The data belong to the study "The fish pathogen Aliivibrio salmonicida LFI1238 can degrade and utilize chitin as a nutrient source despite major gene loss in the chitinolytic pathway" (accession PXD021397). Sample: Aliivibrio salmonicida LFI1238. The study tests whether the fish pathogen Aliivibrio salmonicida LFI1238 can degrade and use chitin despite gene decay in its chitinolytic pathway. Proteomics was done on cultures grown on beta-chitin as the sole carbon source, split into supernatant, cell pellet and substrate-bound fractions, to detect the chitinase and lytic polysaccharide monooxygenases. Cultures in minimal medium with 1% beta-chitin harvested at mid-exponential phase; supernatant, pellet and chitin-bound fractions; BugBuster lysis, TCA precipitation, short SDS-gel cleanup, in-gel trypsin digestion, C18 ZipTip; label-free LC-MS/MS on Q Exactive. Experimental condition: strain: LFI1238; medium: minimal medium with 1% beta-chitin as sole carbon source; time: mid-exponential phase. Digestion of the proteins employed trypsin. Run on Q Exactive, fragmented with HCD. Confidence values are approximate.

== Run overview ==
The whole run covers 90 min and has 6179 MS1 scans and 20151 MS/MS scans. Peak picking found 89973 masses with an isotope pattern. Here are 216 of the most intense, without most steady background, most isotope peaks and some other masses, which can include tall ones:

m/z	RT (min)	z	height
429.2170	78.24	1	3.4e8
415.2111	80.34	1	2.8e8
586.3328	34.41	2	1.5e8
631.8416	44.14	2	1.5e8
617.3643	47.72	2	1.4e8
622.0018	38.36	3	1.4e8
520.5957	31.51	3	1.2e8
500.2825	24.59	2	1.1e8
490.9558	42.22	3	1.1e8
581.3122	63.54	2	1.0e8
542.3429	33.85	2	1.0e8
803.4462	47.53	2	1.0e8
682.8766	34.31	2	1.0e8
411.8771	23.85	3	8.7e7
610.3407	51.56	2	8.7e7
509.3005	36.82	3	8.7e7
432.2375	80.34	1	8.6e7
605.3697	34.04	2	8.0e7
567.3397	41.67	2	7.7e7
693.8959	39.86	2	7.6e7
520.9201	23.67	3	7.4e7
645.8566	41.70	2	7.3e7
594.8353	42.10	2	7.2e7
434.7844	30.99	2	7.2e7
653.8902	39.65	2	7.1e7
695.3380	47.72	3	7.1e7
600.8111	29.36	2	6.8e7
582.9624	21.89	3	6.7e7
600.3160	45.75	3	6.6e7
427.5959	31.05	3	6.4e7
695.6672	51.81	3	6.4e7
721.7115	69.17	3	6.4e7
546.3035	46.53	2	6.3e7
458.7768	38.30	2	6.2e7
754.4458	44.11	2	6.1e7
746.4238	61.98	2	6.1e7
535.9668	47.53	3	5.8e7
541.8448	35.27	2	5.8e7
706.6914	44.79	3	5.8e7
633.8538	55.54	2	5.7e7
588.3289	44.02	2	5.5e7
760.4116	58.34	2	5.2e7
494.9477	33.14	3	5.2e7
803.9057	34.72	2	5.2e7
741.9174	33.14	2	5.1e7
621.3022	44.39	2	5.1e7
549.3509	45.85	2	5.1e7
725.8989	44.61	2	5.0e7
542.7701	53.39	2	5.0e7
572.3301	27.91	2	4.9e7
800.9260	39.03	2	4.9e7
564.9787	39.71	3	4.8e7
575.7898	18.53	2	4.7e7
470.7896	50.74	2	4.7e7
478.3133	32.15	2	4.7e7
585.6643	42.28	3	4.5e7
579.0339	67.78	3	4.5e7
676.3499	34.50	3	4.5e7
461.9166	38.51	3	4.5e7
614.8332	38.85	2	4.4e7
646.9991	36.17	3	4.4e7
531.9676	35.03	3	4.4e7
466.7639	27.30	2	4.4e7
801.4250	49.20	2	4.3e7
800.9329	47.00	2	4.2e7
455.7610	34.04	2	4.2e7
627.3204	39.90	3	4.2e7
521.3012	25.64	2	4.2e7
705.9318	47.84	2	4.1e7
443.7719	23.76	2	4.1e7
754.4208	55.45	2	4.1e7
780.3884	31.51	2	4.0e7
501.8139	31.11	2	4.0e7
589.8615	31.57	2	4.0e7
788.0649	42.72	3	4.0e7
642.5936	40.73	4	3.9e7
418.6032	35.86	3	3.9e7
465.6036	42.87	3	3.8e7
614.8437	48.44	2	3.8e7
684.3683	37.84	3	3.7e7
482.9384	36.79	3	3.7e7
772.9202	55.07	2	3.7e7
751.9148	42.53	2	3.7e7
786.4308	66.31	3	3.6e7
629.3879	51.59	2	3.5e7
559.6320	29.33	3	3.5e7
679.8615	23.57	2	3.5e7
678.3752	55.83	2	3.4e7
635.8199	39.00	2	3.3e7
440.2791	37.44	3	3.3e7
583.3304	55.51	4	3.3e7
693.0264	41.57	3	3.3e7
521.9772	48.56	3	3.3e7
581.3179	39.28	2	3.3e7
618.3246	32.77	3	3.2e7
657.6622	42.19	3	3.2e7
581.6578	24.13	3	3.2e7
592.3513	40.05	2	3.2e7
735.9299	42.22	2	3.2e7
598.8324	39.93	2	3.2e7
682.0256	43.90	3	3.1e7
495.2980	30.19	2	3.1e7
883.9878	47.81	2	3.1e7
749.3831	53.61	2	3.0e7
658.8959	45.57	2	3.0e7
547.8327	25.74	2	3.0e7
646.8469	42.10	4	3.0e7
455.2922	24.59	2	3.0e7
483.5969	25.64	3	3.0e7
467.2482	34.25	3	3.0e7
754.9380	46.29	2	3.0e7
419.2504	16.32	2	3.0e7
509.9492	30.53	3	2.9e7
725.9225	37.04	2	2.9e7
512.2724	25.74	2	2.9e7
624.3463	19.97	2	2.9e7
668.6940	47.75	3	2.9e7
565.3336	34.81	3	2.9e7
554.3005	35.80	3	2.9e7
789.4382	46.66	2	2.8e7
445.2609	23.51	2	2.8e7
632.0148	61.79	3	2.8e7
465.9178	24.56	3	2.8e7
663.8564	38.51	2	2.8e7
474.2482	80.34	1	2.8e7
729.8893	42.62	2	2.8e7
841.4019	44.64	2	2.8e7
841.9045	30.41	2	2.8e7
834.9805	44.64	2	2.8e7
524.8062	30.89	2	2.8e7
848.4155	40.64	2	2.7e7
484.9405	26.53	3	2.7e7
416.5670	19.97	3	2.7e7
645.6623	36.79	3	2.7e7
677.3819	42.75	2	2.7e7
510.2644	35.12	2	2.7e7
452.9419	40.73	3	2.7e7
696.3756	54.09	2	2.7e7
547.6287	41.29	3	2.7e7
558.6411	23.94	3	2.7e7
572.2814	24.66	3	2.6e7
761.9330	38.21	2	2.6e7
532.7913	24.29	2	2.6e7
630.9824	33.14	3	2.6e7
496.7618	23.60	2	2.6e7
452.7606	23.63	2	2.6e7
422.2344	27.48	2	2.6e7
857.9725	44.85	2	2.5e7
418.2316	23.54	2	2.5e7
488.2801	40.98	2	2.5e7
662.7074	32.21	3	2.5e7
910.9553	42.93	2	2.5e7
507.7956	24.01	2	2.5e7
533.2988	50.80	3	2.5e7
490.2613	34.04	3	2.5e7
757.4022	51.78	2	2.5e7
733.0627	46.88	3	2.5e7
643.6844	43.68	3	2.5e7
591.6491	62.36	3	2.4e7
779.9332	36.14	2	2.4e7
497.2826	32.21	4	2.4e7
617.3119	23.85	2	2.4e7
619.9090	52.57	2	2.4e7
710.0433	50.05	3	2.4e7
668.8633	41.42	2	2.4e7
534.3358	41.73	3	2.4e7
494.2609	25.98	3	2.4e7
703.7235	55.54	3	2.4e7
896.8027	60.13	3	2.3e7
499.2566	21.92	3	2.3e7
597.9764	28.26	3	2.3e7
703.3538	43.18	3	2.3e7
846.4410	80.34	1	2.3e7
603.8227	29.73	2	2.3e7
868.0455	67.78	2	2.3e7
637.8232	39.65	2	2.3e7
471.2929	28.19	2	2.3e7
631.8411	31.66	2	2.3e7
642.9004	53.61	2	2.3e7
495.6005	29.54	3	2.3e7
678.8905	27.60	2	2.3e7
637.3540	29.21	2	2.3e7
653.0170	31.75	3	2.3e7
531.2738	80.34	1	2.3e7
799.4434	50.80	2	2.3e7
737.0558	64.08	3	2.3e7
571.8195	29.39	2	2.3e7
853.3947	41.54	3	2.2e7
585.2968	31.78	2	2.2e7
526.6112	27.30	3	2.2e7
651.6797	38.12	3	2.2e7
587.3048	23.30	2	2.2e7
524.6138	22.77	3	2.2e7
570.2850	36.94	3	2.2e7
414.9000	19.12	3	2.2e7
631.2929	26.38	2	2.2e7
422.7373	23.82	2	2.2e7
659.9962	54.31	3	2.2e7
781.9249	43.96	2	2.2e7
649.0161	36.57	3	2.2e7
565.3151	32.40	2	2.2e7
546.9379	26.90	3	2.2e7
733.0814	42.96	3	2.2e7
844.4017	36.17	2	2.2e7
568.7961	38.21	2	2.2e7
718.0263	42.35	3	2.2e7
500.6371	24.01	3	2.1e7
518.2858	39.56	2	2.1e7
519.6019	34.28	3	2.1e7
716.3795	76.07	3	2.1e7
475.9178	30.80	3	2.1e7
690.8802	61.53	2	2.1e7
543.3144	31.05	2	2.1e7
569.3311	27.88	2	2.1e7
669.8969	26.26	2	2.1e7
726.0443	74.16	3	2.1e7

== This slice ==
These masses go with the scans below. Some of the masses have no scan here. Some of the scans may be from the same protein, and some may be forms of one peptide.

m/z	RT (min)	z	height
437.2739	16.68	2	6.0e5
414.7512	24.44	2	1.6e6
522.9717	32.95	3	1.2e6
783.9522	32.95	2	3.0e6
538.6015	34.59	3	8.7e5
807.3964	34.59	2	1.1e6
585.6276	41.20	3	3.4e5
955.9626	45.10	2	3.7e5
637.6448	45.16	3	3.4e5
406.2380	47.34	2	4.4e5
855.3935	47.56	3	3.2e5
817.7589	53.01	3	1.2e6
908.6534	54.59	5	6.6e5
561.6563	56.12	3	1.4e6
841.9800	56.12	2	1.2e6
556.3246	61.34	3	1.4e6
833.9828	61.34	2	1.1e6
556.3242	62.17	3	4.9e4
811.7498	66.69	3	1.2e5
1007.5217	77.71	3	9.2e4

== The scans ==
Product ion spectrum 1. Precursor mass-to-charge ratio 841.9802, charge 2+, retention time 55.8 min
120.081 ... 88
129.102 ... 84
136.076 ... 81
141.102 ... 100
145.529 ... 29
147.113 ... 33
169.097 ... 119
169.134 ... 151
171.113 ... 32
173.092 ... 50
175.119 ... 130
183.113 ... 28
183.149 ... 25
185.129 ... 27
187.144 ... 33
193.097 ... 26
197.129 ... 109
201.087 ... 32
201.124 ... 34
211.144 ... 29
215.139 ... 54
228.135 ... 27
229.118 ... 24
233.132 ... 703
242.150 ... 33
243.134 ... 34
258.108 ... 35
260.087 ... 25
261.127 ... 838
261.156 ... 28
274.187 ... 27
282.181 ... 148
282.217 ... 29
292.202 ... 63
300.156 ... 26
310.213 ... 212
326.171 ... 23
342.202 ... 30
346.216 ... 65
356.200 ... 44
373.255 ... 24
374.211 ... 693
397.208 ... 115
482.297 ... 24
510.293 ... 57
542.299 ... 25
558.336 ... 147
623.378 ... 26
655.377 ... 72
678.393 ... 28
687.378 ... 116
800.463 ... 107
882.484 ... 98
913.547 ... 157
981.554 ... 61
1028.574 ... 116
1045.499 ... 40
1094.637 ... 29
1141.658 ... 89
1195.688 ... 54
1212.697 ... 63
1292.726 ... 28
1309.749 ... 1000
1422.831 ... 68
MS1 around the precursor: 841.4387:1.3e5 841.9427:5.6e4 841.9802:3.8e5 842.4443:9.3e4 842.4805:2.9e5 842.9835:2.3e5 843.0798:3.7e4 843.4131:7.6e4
Best match: M[+15.9949]IIPALDLIEGQVVR
Posterior probability: 99%
Ions assigned: y1 +R 175.119, y2 +V 274.187, y3 +V 373.255, y5 +GQ 558.336, y6 +E 687.378, y7 +I 800.463, y8 +L 913.547, y9 +D 1028.574, y10 +L 1141.658, y11 +A 1212.697, y12 +P 1309.749, y13 +I 1422.831, b2 +M[+15.9949]I 261.127, b3 +I 374.211, b5 +PA 542.299, y12-NH3 1292.726, b2-CH4SO 197.129, b3-CH4SO 310.213, b3-H2O 356.200, a2 233.132, a3 346.216, int(PA-CO) 141.102, int(PA) 169.097, int(IP-CO) 183.149, int(AL) 185.129, int(LD-CO) 201.124, int(IP) 211.144, int(IE-CO) 215.139, int(QV) 228.135, int(LD) 229.118, int(IE) 243.134, int(IPA) 282.181, int(ALD) 300.156, int(LDL) 342.202, int(PALD) 397.208, int(PALDL) 510.293, int(PALDLI) 623.378

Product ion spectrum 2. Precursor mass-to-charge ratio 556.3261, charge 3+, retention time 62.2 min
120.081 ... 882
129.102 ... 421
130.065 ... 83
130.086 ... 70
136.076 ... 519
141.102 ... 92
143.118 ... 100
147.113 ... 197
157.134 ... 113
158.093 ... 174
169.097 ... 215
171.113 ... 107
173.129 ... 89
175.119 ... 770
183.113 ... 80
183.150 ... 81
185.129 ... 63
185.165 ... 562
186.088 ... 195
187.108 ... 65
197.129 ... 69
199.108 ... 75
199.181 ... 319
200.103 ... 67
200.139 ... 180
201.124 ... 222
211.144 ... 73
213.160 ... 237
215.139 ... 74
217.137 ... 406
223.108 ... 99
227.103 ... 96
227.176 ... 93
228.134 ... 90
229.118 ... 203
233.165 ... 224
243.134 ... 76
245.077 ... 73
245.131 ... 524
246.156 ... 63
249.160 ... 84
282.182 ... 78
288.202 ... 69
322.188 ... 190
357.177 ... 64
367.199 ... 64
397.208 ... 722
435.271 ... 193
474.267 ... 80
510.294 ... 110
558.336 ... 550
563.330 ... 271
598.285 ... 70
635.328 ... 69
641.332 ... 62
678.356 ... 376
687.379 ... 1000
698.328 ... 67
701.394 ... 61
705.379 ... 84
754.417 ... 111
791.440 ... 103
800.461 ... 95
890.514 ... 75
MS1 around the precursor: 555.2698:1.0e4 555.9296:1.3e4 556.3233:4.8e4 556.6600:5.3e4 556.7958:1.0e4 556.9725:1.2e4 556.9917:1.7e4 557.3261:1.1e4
Against scan 1, this peptide measures about 15.99 Da lighter. Recurring here: scan 1's y1, y5, y6 and y7. Moved by the same mass: that scan's b2 to 245.131.
Best match: MIIPALDLIEGQVVR
Posterior probability: 90%
Ions assigned: y1 +R 175.119, y5 558.336, y6 +E 687.379, y7 +I 800.461, b2 +MI 245.131, b7 754.417, y1-NH3 158.093, a2 217.137, int(IPA) 282.182, int(PALD) 397.208, int(PALDL) 510.294

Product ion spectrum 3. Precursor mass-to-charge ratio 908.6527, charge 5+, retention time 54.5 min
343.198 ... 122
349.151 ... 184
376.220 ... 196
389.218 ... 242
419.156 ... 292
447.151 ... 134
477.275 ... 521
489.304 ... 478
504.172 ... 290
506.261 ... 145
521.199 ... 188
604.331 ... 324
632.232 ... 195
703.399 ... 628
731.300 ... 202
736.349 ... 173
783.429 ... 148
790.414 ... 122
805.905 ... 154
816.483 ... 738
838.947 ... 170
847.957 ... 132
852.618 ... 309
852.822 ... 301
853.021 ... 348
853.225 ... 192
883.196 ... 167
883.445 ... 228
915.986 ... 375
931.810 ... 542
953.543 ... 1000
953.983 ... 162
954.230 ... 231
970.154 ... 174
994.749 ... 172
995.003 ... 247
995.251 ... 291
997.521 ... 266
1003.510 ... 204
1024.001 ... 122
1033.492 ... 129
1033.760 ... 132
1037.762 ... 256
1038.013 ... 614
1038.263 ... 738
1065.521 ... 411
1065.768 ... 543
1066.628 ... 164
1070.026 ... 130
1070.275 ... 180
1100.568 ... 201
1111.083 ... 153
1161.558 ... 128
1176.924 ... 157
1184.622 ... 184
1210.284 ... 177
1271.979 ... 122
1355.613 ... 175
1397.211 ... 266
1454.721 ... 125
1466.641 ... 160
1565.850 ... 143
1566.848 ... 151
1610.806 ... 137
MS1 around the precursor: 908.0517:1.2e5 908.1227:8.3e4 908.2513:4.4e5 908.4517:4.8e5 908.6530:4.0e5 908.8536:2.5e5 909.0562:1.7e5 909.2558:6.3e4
Best match: LFQGDYGQVTEYKVDPAEQFNLYHQAGANWLHLVDLTGAK with an M+3 precursor
Posterior probability: 85%
Ions assigned: y4 376.220, y5 +L 489.304, y6 +D 604.331, y7 +V 703.399, y8 +L 816.483, y9 +H 953.543, y9++ 477.275, y10 +L 1066.628, y15 1565.850, y15++ 783.429, y17++ +HQ 915.986, y18++ +Y 997.521, y20++ +NL 1111.083, y21++ +F 1184.622, y25++ 1397.211, y25+++ 931.810, y26++ +D 1454.721, y26+++ 970.154, y31+++ 1176.924, b3 +LFQ 389.218, y7-H2O++ 343.198, y16-NH3++ 838.947, b14-H2O++ 805.905, int(YGQ) 349.151, int(YKVD) 506.261, y15 isotope 1566.848

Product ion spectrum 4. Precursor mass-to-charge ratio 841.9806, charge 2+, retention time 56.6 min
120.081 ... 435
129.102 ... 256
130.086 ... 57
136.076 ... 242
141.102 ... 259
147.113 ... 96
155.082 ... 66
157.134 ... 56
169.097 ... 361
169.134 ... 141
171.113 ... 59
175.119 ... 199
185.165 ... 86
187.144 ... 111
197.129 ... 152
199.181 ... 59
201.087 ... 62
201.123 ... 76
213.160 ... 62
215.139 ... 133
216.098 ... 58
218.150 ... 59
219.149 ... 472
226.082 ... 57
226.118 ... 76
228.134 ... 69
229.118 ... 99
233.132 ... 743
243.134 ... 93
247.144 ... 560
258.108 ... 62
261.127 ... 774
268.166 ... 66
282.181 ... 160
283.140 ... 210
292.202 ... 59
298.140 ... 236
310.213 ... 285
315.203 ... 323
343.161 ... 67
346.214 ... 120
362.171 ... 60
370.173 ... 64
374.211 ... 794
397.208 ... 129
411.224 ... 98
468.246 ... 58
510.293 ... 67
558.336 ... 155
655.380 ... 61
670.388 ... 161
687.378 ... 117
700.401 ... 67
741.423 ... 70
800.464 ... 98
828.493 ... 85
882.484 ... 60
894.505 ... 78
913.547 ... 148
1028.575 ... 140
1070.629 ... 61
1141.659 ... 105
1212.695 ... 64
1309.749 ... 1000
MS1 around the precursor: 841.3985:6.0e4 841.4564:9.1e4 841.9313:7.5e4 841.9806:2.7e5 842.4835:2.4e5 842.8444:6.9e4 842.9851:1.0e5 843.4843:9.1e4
Same precursor as scan 1. Recurring here: scan 1's y5, y6, y7, y8, y9, y10, y11 and y12.
Best match: M[+15.9949]IIPALDLIEGQVVR
Posterior probability: 99%
Ions assigned: y1 +R 175.119, y5 558.336, y6 +E 687.378, y7 +I 800.464, y8 +L 913.547, y9 +D 1028.575, y10 +L 1141.659, y11 +A 1212.695, y12 +P 1309.749, b2 +M[+15.9949]I 261.127, b3 +I 374.211, b6 +PAL 655.380, b2-CH4SO 197.129, b3-CH4SO 310.213, a2 233.132, a3 346.214, int(IPA) 282.181, int(PALD) 397.208, int(PALDL) 510.293

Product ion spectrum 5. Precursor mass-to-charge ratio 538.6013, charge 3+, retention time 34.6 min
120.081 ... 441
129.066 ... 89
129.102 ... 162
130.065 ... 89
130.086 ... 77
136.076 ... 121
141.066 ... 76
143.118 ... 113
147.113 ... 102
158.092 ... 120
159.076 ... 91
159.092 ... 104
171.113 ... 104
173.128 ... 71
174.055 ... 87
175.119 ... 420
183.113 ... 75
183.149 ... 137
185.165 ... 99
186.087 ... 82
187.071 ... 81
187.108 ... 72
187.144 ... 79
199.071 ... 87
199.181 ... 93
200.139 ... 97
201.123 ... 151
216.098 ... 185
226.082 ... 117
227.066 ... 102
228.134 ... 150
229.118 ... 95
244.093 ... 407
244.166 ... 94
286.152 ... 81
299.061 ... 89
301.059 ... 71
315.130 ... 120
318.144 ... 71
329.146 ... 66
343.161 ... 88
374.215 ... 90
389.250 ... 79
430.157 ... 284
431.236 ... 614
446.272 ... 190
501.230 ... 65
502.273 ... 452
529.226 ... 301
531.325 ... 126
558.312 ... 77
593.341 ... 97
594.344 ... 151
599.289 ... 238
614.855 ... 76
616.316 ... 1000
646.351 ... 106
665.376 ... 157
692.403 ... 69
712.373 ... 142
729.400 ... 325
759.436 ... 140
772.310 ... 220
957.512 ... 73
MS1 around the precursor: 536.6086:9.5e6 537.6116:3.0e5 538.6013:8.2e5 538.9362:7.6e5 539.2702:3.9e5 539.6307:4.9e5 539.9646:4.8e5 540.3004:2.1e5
Best match: NEADVQDLLNAGAQR
Posterior probability: 99%
Ions assigned: y1 +R 175.119, y3 +AQ 374.215, y4 +G 431.236, y5 +A 502.273, y6 +N 616.316, y7 +L 729.400, y9 +DL 957.512, b2 +NE 244.093, b3 +A 315.130, b4 +D 430.157, b5 +V 529.226, b7 +QD 772.310, y1-NH3 158.092, y2-NH3 286.152, y6-NH3 599.289, y7-NH3 712.373, b2-H2O 226.082, b2-NH3 227.066, a2 216.098, a5 501.230, int(AG) 129.066, int(AD-CO) 159.076, int(NA) 186.087, int(AD) 187.071, int(VQ-CO) 200.139, int(DL-CO) 201.123, int(VQ) 228.134, int(DL) 229.118, int(DVQ) 343.161

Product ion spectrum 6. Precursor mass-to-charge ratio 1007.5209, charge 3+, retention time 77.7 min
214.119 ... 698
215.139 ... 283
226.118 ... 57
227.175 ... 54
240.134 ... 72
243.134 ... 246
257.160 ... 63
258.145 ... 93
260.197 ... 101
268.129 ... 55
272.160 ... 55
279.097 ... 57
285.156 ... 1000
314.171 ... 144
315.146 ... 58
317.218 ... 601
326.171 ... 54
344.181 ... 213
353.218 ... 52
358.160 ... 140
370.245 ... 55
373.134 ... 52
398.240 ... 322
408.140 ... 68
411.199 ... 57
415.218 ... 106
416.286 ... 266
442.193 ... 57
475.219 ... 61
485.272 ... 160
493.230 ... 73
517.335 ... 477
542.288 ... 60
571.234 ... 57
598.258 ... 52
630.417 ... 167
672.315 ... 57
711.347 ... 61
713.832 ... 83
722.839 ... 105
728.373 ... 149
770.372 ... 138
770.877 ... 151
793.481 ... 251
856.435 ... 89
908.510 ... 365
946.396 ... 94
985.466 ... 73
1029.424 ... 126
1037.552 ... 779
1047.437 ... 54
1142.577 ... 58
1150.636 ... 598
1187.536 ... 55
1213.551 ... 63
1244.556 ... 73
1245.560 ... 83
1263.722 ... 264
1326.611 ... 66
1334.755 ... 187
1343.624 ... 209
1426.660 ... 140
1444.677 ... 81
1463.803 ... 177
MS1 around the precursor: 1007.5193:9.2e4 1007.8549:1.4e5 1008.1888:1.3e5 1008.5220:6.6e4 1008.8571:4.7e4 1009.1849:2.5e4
Best match: NVAISGWQEDSGVTIEALLEDYLTVGLK
Posterior probability: 99%
Ions assigned: y2 +LK 260.197, y3 +G 317.218, y4 +V 416.286, y5 +T 517.335, y6 +L 630.417, y7 +Y 793.481, y8 +D 908.510, y9 +E 1037.552, y10 +L 1150.636, y11 +L 1263.722, y12 +A 1334.755, y13 +E 1463.803, b2 +NV 214.119, b3 +A 285.156, b4 +I 398.240, b5 +S 485.272, b6 +G 542.288, b7 +W 728.373, b8 +Q 856.435, b9 +E 985.466, b11 +DS 1187.536, b12 +G 1244.556, b13 +V 1343.624, b14 +T 1444.677, b3-NH3 268.129, b7-NH3 711.347, b14-H2O 1426.660, a3 257.160, a4 370.245, int(TI) 215.139, int(LL) 227.175, int(ISG-H2O) 240.134, int(IE) 243.134, int(ISG) 258.145, int(AIS) 272.160, int(DY) 279.097, int(IEA) 314.171, int(WQ) 315.146, int(TIE-H2O) 326.171, int(TIE) 344.181, int(LED) 358.160, int(QED) 373.134, int(EDY) 408.140, int(TIEA) 415.218, int(DYLT) 493.230, b12 isotope 1245.560

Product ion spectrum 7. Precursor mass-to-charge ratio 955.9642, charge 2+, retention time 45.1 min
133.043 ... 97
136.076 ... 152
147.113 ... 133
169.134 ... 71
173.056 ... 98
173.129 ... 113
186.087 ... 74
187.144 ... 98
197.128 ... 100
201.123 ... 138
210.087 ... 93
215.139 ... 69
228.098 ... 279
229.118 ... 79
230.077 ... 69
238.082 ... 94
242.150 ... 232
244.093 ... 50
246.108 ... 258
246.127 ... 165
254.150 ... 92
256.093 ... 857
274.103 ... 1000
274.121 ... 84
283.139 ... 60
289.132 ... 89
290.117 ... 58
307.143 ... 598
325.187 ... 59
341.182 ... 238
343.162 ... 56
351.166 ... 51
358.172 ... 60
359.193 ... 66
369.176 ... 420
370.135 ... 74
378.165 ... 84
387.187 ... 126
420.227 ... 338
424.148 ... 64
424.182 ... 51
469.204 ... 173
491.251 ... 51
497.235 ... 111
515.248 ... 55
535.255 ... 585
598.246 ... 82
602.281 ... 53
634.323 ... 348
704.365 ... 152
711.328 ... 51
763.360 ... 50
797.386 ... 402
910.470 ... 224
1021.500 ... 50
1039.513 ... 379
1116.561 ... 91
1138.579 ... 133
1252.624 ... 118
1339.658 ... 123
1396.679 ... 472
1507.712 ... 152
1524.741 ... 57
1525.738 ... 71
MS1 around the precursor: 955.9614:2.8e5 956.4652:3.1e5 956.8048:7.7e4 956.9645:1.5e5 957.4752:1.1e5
Best match: DGTLQGSNVELYVDLC[+57.0215]K
Posterior probability: 99%
Ions assigned: y1 +K 147.113, y2 +C[+57.0215] 307.143, y3 +L 420.227, y4 +D 535.255, y5 +V 634.323, y6 +Y 797.386, y7 +L 910.470, y8 +E 1039.513, y9 +V 1138.579, y10 +N 1252.624, y11 +S 1339.658, y12 +G 1396.679, y13 +Q 1524.741, b2 +DG 173.056, b3 +T 274.103, b4 +L 387.187, b5 +Q 515.248, y2-H2O 289.132, y2-NH3 290.117, y8-H2O 1021.500, y13-NH3 1507.712, b3-H2O 256.093, b4-H2O 369.176, b5-H2O 497.235, a3 246.108, a4 359.193, int(QG) 186.087, int(TL-CO) 187.144, int(TL-H2O) 197.128, int(VE-CO) 201.123, int(TL) 215.139, int(VE) 229.118, int(LQ) 242.150, int(LC[+57.0215]-CO) 246.127, int(LC[+57.0215]) 274.121, int(NVE) 343.162, int(GSNV) 358.172, int(YVD) 378.165, int(LYVD) 491.251, Imm-C(cam) 133.043, Imm-Y 136.076, y13 isotope 1525.738

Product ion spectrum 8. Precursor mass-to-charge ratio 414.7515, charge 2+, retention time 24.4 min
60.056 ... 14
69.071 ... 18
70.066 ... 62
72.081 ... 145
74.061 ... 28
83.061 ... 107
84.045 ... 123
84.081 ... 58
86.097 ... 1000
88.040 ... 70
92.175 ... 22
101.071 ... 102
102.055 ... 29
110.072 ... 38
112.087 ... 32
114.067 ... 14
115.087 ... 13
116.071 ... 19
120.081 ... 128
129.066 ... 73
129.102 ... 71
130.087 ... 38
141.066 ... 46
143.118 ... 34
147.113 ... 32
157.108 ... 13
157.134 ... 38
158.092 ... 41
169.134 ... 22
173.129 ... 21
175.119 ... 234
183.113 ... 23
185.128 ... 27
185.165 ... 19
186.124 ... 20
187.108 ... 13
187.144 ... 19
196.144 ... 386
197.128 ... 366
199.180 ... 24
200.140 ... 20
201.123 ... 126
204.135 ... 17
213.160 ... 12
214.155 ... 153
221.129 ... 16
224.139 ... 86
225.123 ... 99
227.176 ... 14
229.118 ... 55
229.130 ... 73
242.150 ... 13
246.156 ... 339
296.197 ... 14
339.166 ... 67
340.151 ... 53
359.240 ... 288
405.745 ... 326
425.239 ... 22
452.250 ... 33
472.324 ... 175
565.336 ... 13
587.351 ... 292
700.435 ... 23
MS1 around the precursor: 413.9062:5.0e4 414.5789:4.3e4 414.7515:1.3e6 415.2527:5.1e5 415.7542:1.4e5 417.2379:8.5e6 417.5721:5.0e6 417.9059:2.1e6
Best match: QLDLIAR
Posterior probability: 65%
Alternative assignments: QLDILAR (prob. 30%)
These differ only by I and L, which have the same mass.
Ions assigned (best match): y1 +R 175.119, y2 +A 246.156, y3 +I 359.240, y4 +L 472.324, y5 +D 587.351, y6 +L 700.435, b2 +QL 242.150, y1-H2O 157.108, y1-NH3 158.092, y2-NH3 229.130, b2-H2O 224.139, b2-NH3 225.123, b3-H2O 339.166, b3-NH3 340.151, b4-H2O 452.250, b5-H2O 565.336, a1 101.071, a2 214.155, p-H2O++ 405.745, int(IA-CO) 157.134, int(IA) 185.128, int(LI-CO) 199.180, int(LD-CO) 201.123, int(LI) 227.176, int(LD) 229.118, Imm-Q-NH3 84.045, Imm-L/I 86.097, Imm-D 88.040, Imm-R-NH3 112.087

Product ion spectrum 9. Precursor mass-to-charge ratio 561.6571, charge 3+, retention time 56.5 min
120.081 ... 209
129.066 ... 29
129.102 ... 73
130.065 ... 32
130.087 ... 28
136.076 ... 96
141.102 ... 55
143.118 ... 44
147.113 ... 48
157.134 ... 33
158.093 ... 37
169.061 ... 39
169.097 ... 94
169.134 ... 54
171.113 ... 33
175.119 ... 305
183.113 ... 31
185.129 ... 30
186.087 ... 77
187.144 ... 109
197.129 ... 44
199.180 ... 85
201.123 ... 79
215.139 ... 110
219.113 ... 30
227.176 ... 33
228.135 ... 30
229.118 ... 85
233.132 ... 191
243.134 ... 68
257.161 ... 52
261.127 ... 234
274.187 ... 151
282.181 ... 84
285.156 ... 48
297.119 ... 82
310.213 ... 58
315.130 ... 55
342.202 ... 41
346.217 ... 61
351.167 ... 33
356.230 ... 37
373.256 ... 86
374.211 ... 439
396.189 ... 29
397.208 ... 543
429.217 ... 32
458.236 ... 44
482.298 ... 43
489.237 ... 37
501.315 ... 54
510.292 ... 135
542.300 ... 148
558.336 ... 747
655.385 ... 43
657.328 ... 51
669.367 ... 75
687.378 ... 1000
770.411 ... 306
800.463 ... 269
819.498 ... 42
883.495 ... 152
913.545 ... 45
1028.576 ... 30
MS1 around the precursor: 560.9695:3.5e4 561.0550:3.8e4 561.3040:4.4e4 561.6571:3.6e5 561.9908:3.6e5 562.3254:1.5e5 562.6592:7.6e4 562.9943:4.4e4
The same neutral mass as scan 4, in a different charge state and at about the same time. Recurring here: scan 4's b3, b6, y1, y5, y6, y7, y8 and y9.
Best match: M[+15.9949]IIPALDLIEGQVVR
Posterior probability: 99%
Ions assigned: y1 +R 175.119, y2 +V 274.187, y3 +V 373.256, y4 +Q 501.315, y5 +G 558.336, y6 +E 687.378, y7 +I 800.463, y8 +L 913.545, y9 +D 1028.576, b2 +M[+15.9949]I 261.127, b3 +I 374.211, b5 +PA 542.300, b6 +L 655.385, b7 +D 770.411, b8 +L 883.495, y1-NH3 158.093, y2-NH3 257.161, y3-NH3 356.230, y6-H2O 669.367, b2-CH4SO 197.129, b3-CH4SO 310.213, b8-CH4SO 819.498, a2 233.132, a3 346.217, int(PA-CO) 141.102, int(AL-CO) 157.134, int(PA) 169.097, int(AL) 185.129, int(GQ) 186.087, int(II-CO) 199.180, int(LD-CO) 201.123, int(IE-CO) 215.139, int(II) 227.176, int(QV) 228.135, int(LD) 229.118, int(IE) 243.134, int(IPA) 282.181, int(GQV) 285.156, int(EGQ-H2O) 297.119, int(EGQ) 315.130, int(LDL) 342.202, int(PALD) 397.208, int(PALDL) 510.292

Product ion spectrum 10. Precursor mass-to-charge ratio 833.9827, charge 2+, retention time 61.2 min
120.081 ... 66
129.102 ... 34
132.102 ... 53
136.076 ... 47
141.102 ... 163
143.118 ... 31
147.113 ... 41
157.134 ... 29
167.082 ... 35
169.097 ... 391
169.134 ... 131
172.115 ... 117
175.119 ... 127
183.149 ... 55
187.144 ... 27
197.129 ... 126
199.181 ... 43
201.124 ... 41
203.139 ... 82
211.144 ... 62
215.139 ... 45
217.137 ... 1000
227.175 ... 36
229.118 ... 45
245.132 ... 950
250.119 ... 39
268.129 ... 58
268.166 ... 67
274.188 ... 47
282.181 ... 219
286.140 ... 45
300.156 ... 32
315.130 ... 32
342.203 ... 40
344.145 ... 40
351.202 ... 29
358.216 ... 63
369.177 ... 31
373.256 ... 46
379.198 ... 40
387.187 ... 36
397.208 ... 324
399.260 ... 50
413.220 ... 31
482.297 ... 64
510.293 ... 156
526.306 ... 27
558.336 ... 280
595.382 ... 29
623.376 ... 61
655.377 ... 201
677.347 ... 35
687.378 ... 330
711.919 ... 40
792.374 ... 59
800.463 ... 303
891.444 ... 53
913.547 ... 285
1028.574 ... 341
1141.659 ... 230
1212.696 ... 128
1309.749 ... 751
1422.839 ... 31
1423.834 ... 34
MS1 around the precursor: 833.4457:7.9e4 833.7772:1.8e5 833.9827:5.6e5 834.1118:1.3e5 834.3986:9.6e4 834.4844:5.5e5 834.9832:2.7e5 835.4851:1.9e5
Same neutral mass as scan 2, at another charge. The peaks in common include scan 2's b2, y1, y5, y6 and y7.
Best match: MIIPALDLIEGQVVR
Posterior probability: 99%
Ions assigned: y1 +R 175.119, y2 +V 274.188, y3 +V 373.256, y5 +GQ 558.336, y6 +E 687.378, y7 +I 800.463, y8 +L 913.547, y9 +D 1028.574, y10 +L 1141.659, y11 +A 1212.696, y12 +P 1309.749, y12++ 655.377, y13 +I 1422.839, y13++ 711.919, b2 +MI 245.132, b3 +I 358.216, b5 +PA 526.306, a2 217.137, int(PA-CO) 141.102, int(PA) 169.097, int(IP-CO) 183.149, int(II-CO) 199.181, int(LD-CO) 201.124, int(IP) 211.144, int(II) 227.175, int(LD) 229.118, int(IPA) 282.181, int(ALD) 300.156, int(EGQ) 315.130, int(LDL) 342.203, int(PALD) 397.208, int(PALDL) 510.293, int(PALDLI) 623.376, y13 isotope 1423.834

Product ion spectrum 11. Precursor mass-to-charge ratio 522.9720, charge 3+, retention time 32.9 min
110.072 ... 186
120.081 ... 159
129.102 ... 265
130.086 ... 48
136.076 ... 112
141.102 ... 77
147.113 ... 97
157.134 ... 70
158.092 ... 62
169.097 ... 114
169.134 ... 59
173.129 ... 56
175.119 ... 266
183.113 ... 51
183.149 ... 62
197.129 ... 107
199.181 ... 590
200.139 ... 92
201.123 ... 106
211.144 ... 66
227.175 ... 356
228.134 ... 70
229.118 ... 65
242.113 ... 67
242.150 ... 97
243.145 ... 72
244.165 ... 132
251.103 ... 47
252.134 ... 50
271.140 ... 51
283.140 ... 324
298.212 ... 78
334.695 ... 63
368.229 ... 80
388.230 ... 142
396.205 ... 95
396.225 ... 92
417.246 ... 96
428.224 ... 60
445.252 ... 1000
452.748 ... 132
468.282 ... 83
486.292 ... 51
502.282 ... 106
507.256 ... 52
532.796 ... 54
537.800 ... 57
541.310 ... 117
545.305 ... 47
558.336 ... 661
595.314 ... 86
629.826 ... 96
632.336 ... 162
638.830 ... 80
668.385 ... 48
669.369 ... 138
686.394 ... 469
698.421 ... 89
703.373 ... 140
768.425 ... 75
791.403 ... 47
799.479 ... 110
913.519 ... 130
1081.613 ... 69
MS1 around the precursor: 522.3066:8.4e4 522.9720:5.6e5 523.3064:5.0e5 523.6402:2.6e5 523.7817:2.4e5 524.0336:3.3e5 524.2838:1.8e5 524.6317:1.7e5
Best match: LLASTPANIQIGGGVR
Posterior probability: 99%
Ions assigned: y1 +R 175.119, y4 +GGV 388.230, y5 +G 445.252, y6 +I 558.336, y7 +Q 686.394, y8 +I 799.479, y9 +N 913.519, y11 +PA 1081.613, y11++ 541.310, b2 +LL 227.175, b3 +A 298.212, b5 +ST 486.292, b8 +PAN 768.425, y1-NH3 158.092, y5-NH3 428.224, y7-NH3 669.369, y11-NH3++ 532.796, b5-H2O 468.282, a2 199.181, int(PA-CO) 141.102, int(PA) 169.097, int(NI-CO) 200.139, int(NI) 228.134, int(IQ) 242.150, int(GGGV) 271.140, int(PAN) 283.140, int(PANI) 396.225

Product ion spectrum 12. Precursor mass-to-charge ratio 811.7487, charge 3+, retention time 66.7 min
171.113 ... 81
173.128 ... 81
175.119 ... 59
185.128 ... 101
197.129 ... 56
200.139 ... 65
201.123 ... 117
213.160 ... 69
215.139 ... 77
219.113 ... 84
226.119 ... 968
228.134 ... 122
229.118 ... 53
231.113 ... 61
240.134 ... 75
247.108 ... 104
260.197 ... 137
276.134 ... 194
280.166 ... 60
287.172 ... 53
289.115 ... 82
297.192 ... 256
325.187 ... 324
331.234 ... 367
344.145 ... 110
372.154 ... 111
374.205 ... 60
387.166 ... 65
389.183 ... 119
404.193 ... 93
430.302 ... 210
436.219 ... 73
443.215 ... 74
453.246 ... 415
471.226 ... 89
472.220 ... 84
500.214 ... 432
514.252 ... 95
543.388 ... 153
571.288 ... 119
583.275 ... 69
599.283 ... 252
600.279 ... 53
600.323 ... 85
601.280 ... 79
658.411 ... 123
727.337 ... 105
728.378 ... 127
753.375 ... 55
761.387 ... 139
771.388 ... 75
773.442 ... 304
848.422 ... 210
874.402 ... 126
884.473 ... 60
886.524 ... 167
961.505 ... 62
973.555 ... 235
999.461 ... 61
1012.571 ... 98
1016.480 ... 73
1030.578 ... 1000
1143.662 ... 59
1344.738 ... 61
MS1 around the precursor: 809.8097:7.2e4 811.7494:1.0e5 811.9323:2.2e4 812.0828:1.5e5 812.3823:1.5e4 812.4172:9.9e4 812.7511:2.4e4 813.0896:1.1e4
Best match: [-17.0265]-QYPQVQFQSSGGIGSLDDIVALK
Posterior probability: 99%
Ions assigned: y2 +LK 260.197, y3 +A 331.234, y4 +V 430.302, y5 +I 543.388, y6 +D 658.411, y7 +D 773.442, y8 +L 886.524, y9 +S 973.555, y10 +G 1030.578, y11 +I 1143.662, y14 +SGG 1344.738, b3 +[-17.0265]-QYP 372.154, b4 +Q 500.214, b5 +V 599.283, b6 +Q 727.337, b7 +F 874.402, y10-H2O 1012.571, a2 247.108, a4 472.220, a5 571.288, int(GI) 171.113, int(SL-CO) 173.128, int(AL) 185.128, int(QV-CO) 200.139, int(SL) 201.123, int(IV) 213.160, int(PQ) 226.119, int(QV) 228.134, int(LD) 229.118, int(QF) 276.134, int(SSGG) 289.115, int(PQV) 325.187, int(LDD) 344.145, int(YPQ) 389.183, int(QFQ) 404.193, int(DDIV) 443.215, int(PQVQ) 453.246

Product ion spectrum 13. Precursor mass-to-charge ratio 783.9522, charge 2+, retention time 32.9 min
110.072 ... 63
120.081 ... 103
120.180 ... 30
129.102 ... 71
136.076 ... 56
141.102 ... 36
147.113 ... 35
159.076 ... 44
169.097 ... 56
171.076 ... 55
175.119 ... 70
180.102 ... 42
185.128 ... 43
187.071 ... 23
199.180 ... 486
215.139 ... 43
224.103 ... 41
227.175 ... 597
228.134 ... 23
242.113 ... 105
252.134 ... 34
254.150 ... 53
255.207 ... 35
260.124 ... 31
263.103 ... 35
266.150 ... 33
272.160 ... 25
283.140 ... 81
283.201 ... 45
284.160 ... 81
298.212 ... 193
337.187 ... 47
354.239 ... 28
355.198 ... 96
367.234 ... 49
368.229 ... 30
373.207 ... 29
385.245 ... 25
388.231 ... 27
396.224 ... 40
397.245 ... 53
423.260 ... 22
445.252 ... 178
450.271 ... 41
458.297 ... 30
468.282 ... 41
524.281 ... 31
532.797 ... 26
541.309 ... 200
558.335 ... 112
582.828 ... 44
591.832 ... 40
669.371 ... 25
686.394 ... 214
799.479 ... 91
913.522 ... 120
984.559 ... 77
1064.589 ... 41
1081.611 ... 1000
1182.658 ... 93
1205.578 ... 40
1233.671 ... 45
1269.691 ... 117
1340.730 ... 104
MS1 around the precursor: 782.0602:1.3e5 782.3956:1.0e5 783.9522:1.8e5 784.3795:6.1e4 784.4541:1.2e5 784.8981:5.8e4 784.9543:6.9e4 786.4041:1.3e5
The same neutral mass as scan 11, at another charge and at about the same time. The peaks in common include scan 11's y4, y5, y6, y7, y8, y9, y11 and y11++.
Best match: LLASTPANIQIGGGVR
Posterior probability: 99%
Ions assigned: y1 +R 175.119, y4 +GGV 388.231, y5 +G 445.252, y6 +I 558.335, y7 +Q 686.394, y8 +I 799.479, y9 +N 913.522, y10 +A 984.559, y11 +P 1081.611, y11++ 541.309, y12 +T 1182.658, y12++ 591.832, y13 +S 1269.691, y14 +A 1340.730, b2 +LL 227.175, b3 +A 298.212, b4 +S 385.245, y7-NH3 669.371, y11-NH3 1064.589, y11-NH3++ 532.797, y12-H2O++ 582.828, b4-H2O 367.234, b5-H2O 468.282, a2 199.180, int(PA-CO) 141.102, int(AS) 159.076, int(PA) 169.097, int(LA) 185.128, int(NI) 228.134, int(AST-H2O) 242.113, int(LAS-H2O) 254.150, int(AST) 260.124, int(LAS) 272.160, int(PAN) 283.140, int(LAST) 373.207, int(PANI) 396.224, int(PANIQ) 524.281

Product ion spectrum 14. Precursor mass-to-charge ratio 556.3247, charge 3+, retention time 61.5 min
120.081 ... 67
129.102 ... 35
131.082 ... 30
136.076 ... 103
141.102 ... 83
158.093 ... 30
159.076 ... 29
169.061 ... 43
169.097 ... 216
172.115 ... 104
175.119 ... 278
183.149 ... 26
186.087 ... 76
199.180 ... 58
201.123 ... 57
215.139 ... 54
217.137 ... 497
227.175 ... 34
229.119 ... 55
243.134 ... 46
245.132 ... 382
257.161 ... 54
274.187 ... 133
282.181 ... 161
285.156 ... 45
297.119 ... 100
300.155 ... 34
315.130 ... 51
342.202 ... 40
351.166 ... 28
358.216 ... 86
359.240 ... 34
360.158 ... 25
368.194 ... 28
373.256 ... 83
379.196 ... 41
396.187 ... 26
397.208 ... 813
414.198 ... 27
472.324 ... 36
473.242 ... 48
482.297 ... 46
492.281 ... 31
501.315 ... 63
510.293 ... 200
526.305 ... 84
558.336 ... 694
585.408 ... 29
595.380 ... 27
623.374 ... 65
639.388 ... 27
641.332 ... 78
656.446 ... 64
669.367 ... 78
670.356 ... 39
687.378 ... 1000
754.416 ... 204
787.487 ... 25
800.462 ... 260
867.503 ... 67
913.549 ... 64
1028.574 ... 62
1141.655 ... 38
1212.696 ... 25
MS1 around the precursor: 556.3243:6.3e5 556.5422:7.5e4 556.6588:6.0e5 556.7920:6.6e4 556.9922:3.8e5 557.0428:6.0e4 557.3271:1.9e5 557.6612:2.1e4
The same neutral mass as scan 10, in a different charge state and at about the same time. Shared peaks include scan 10's y3, y5, y6, y7, y8, y9, y10 and y11.
Best match: MIIPALDLIEGQVVR
Posterior probability: 99%
Ions assigned: y1 +R 175.119, y2 +V 274.187, y3 +V 373.256, y4 +Q 501.315, y5 +G 558.336, y6 +E 687.378, y7 +I 800.462, y8 +L 913.549, y9 +D 1028.574, y10 +L 1141.655, y11 +A 1212.696, b2 +MI 245.132, b3 +I 358.216, b5 +PA 526.305, b6 +L 639.388, b7 +D 754.416, b8 +L 867.503, y1-NH3 158.093, y2-NH3 257.161, y6-H2O 669.367, y6-NH3 670.356, a2 217.137, int(PA-CO) 141.102, int(PA) 169.097, int(GQ) 186.087, int(II-CO) 199.180, int(LD-CO) 201.123, int(IE-CO) 215.139, int(II) 227.175, int(LD) 229.119, int(IE) 243.134, int(IPA) 282.181, int(GQV) 285.156, int(EGQ-H2O) 297.119, int(ALD) 300.155, int(EGQ) 315.130, int(LDL) 342.202, int(PALD) 397.208, int(EGQV) 414.198, int(PALDL) 510.293, int(PALDLI) 623.374

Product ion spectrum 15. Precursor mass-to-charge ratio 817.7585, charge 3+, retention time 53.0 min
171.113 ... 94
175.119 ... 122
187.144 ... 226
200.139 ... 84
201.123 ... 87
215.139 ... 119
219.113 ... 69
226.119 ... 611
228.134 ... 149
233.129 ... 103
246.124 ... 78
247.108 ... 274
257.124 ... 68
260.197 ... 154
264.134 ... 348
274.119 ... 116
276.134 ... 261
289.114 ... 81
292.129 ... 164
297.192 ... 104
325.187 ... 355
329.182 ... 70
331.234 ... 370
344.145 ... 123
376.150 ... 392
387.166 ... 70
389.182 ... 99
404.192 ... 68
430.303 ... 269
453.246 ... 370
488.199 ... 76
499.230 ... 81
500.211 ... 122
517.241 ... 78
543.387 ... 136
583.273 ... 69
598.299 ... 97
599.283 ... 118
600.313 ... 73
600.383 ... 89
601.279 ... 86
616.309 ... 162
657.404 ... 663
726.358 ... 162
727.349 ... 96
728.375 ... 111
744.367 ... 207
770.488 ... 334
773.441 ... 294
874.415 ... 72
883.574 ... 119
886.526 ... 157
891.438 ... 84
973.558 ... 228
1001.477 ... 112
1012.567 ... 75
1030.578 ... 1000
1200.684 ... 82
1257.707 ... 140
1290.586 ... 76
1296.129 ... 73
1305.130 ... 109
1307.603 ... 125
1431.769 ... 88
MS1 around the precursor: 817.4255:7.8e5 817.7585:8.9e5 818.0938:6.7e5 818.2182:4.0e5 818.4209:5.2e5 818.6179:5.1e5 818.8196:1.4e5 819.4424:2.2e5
Best match: QYPQVQFQSSGGIGSLDDIVALK with an M+1 precursor
Posterior probability: 99%
Ions assigned: y2 +LK 260.197, y3 +A 331.234, y4 +V 430.303, y5 +I 543.387, y7 +DD 773.441, y8 +L 886.526, y9 +S 973.558, y10 +G 1030.578, y12 +GI 1200.684, y13 +G 1257.707, y15 +SS 1431.769, b2 +QY 292.129, b3 +P 389.182, b4 +Q 517.241, b5 +V 616.309, b6 +Q 744.367, b7 +F 891.438, b12 1307.603, y10-H2O 1012.567, b2-H2O 274.119, b4-H2O 499.230, b4-NH3 500.211, b5-H2O 598.299, b5-NH3 599.283, b6-H2O 726.358, b7-NH3 874.415, b8-H2O 1001.477, b12-NH3 1290.586, a2 264.134, int(GI) 171.113, int(QV-CO) 200.139, int(SL) 201.123, int(PQ) 226.119, int(QV) 228.134, int(QF) 276.134, int(SSGG) 289.114, int(PQV) 325.187, int(LDD) 344.145, int(QFQ) 404.192, int(PQVQ) 453.246, int(PQVQF) 600.313, int(PQVQFQ) 728.375

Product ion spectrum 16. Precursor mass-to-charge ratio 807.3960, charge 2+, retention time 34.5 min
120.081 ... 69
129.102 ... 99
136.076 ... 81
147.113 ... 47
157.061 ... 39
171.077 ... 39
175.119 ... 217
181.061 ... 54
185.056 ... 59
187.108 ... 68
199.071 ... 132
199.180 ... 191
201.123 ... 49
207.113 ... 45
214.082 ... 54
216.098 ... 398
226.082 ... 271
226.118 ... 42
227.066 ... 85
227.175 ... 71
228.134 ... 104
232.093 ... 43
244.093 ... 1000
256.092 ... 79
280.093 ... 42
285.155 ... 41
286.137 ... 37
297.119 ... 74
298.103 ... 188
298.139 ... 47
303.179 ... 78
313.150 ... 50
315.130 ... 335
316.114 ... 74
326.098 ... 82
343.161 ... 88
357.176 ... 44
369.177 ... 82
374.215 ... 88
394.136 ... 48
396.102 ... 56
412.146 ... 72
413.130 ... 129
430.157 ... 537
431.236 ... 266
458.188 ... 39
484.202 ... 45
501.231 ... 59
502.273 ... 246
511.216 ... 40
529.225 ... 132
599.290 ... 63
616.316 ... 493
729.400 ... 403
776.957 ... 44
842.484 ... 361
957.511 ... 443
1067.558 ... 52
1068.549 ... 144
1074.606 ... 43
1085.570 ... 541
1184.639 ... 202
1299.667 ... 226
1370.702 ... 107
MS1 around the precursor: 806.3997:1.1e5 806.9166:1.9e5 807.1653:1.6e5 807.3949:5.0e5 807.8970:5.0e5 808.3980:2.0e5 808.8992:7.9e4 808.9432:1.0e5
The same neutral mass as scan 5, at another charge and at about the same time. Recurring here: that scan's b5, y1, y3, y4, y5, y6, y7 and y9.
Best match: NEADVQDLLNAGAQR
Posterior probability: 99%
Ions assigned: y1 +R 175.119, y2 +Q 303.179, y3 +A 374.215, y4 +G 431.236, y5 +A 502.273, y6 +N 616.316, y7 +L 729.400, y8 +L 842.484, y9 +D 957.511, y10 +Q 1085.570, y11 +V 1184.639, y12 +D 1299.667, y13 +A 1370.702, b2 +NE 244.093, b3 +A 315.130, b4 +D 430.157, b5 +V 529.225, y6-NH3 599.290, y10-H2O 1067.558, y10-NH3 1068.549, b2-H2O 226.082, b2-NH3 227.066, b3-H2O 297.119, b3-NH3 298.103, b4-H2O 412.146, b4-NH3 413.130, b5-H2O 511.216, a2 216.098, a5 501.231, int(LL-CO) 199.180, int(LL) 227.175, int(VQ) 228.134, int(ADV) 286.137, int(EAD) 316.114, int(DVQ) 343.161, int(QDL) 357.176, int(DVQD) 458.188

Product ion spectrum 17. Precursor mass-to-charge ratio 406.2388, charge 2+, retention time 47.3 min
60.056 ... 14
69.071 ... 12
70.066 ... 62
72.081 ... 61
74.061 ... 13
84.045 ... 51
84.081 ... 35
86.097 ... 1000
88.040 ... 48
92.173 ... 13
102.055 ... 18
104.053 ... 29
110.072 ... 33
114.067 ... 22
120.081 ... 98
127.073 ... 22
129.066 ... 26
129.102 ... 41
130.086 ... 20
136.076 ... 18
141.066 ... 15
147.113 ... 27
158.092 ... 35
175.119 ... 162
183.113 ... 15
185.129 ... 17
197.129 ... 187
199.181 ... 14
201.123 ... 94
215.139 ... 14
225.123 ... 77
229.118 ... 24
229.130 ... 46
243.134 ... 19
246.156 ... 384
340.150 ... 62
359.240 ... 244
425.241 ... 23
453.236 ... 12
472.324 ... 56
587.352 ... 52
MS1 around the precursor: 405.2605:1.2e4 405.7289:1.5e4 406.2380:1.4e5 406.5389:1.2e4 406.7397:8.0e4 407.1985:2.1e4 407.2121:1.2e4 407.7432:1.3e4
Best match: [-17.0265]-QLDLIAR
Posterior probability: 65%
Alternative assignments: [-17.0265]-QLDILAR (prob. 30%)
These differ only by I and L, which have the same mass.
Ions assigned (best match): y1 +R 175.119, y2 +A 246.156, y3 +I 359.240, y4 +L 472.324, y5 +D 587.352, b2 +[-17.0265]-QL 225.123, b3 +D 340.150, b4 +L 453.236, y1-NH3 158.092, y2-NH3 229.130, a1 84.045, a2 197.129, a4 425.241, int(IA) 185.129, int(LD-CO) 201.123, int(LD) 229.118, Imm-L/I 86.097, Imm-D 88.040

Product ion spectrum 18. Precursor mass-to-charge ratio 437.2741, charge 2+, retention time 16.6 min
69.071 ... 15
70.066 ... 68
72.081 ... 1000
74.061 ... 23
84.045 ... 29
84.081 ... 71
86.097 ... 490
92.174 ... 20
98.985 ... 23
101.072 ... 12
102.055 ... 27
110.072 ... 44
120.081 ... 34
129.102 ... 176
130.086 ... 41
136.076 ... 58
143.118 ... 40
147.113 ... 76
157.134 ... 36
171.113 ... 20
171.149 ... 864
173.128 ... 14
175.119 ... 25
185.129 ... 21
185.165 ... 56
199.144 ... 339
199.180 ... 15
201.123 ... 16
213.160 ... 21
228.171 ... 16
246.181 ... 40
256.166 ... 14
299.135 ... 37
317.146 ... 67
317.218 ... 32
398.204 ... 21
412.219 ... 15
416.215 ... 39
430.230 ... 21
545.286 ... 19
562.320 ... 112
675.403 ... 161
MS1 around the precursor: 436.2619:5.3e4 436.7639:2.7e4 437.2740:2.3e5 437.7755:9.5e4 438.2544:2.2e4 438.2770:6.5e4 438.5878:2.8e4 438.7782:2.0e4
Best match: VVIGSTAVK
Posterior probability: 99%
Ions assigned: y1 +K 147.113, y2 +V 246.181, y3 +A 317.218, y6 +GST 562.320, y7 +I 675.403, b2 +VV 199.144, y1-H2O 129.102, y1-NH3 130.086, y2-H2O 228.171, y4-NH3++ 201.123, a2 171.149, int(IG-CO) 143.118, int(IG) 171.113, int(VI-CO) 185.165, int(VI) 213.160, int(GSTA) 317.146, Imm-V 72.081, Imm-T 74.061, Imm-K-NH3 84.081, Imm-L/I 86.097

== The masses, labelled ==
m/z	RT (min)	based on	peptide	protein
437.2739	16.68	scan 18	VVIGSTAVK	hisA
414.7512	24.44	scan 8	QLDLIAR (I or L uncertain)	hisA
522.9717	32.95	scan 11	LLASTPANIQIGGGVR	hisA
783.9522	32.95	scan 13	LLASTPANIQIGGGVR	hisA
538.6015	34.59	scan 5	NEADVQDLLNAGAQR	hisA
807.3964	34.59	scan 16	NEADVQDLLNAGAQR	hisA
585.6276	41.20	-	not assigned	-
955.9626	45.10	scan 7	DGTLQGSNVELYVDLC[+57.0215]K	hisA
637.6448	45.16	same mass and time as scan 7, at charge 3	DGTLQGSNVELYVDLC[+57.0215]K	hisA
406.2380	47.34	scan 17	[-17.0265]-QLDLIAR (I or L uncertain)	hisA
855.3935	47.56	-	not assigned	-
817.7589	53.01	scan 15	QYPQVQFQSSGGIGSLDDIVALK with an M+1 precursor	hisA
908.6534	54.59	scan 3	LFQGDYGQVTEYKVDPAEQFNLYHQAGANWLHLVDLTGAK with an M+3 precursor	hisA
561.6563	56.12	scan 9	M[+15.9949]IIPALDLIEGQVVR	hisA
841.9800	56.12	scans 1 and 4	M[+15.9949]IIPALDLIEGQVVR	hisA
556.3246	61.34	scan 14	MIIPALDLIEGQVVR	hisA
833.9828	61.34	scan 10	MIIPALDLIEGQVVR	hisA
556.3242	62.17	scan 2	MIIPALDLIEGQVVR	hisA
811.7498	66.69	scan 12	[-17.0265]-QYPQVQFQSSGGIGSLDDIVALK	hisA
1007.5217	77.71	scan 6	NVAISGWQEDSGVTIEALLEDYLTVGLK	hisA

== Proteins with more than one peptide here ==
- Scans 1, 2, 3, 4, 5, 6, 7, 8, 9, 10, 11, 12, 13, 14, 15, 16, 17 and 18: 9 peptides of 1-(5-phosphoribosyl)-5-[(5-phosphoribosylamino)methylideneamino] imidazole-4-carboxamide isomerase (hisA, B6EJ92). These scans cover residues 1-55, 61-107, 139-166 and 176-215 of its 245 residues.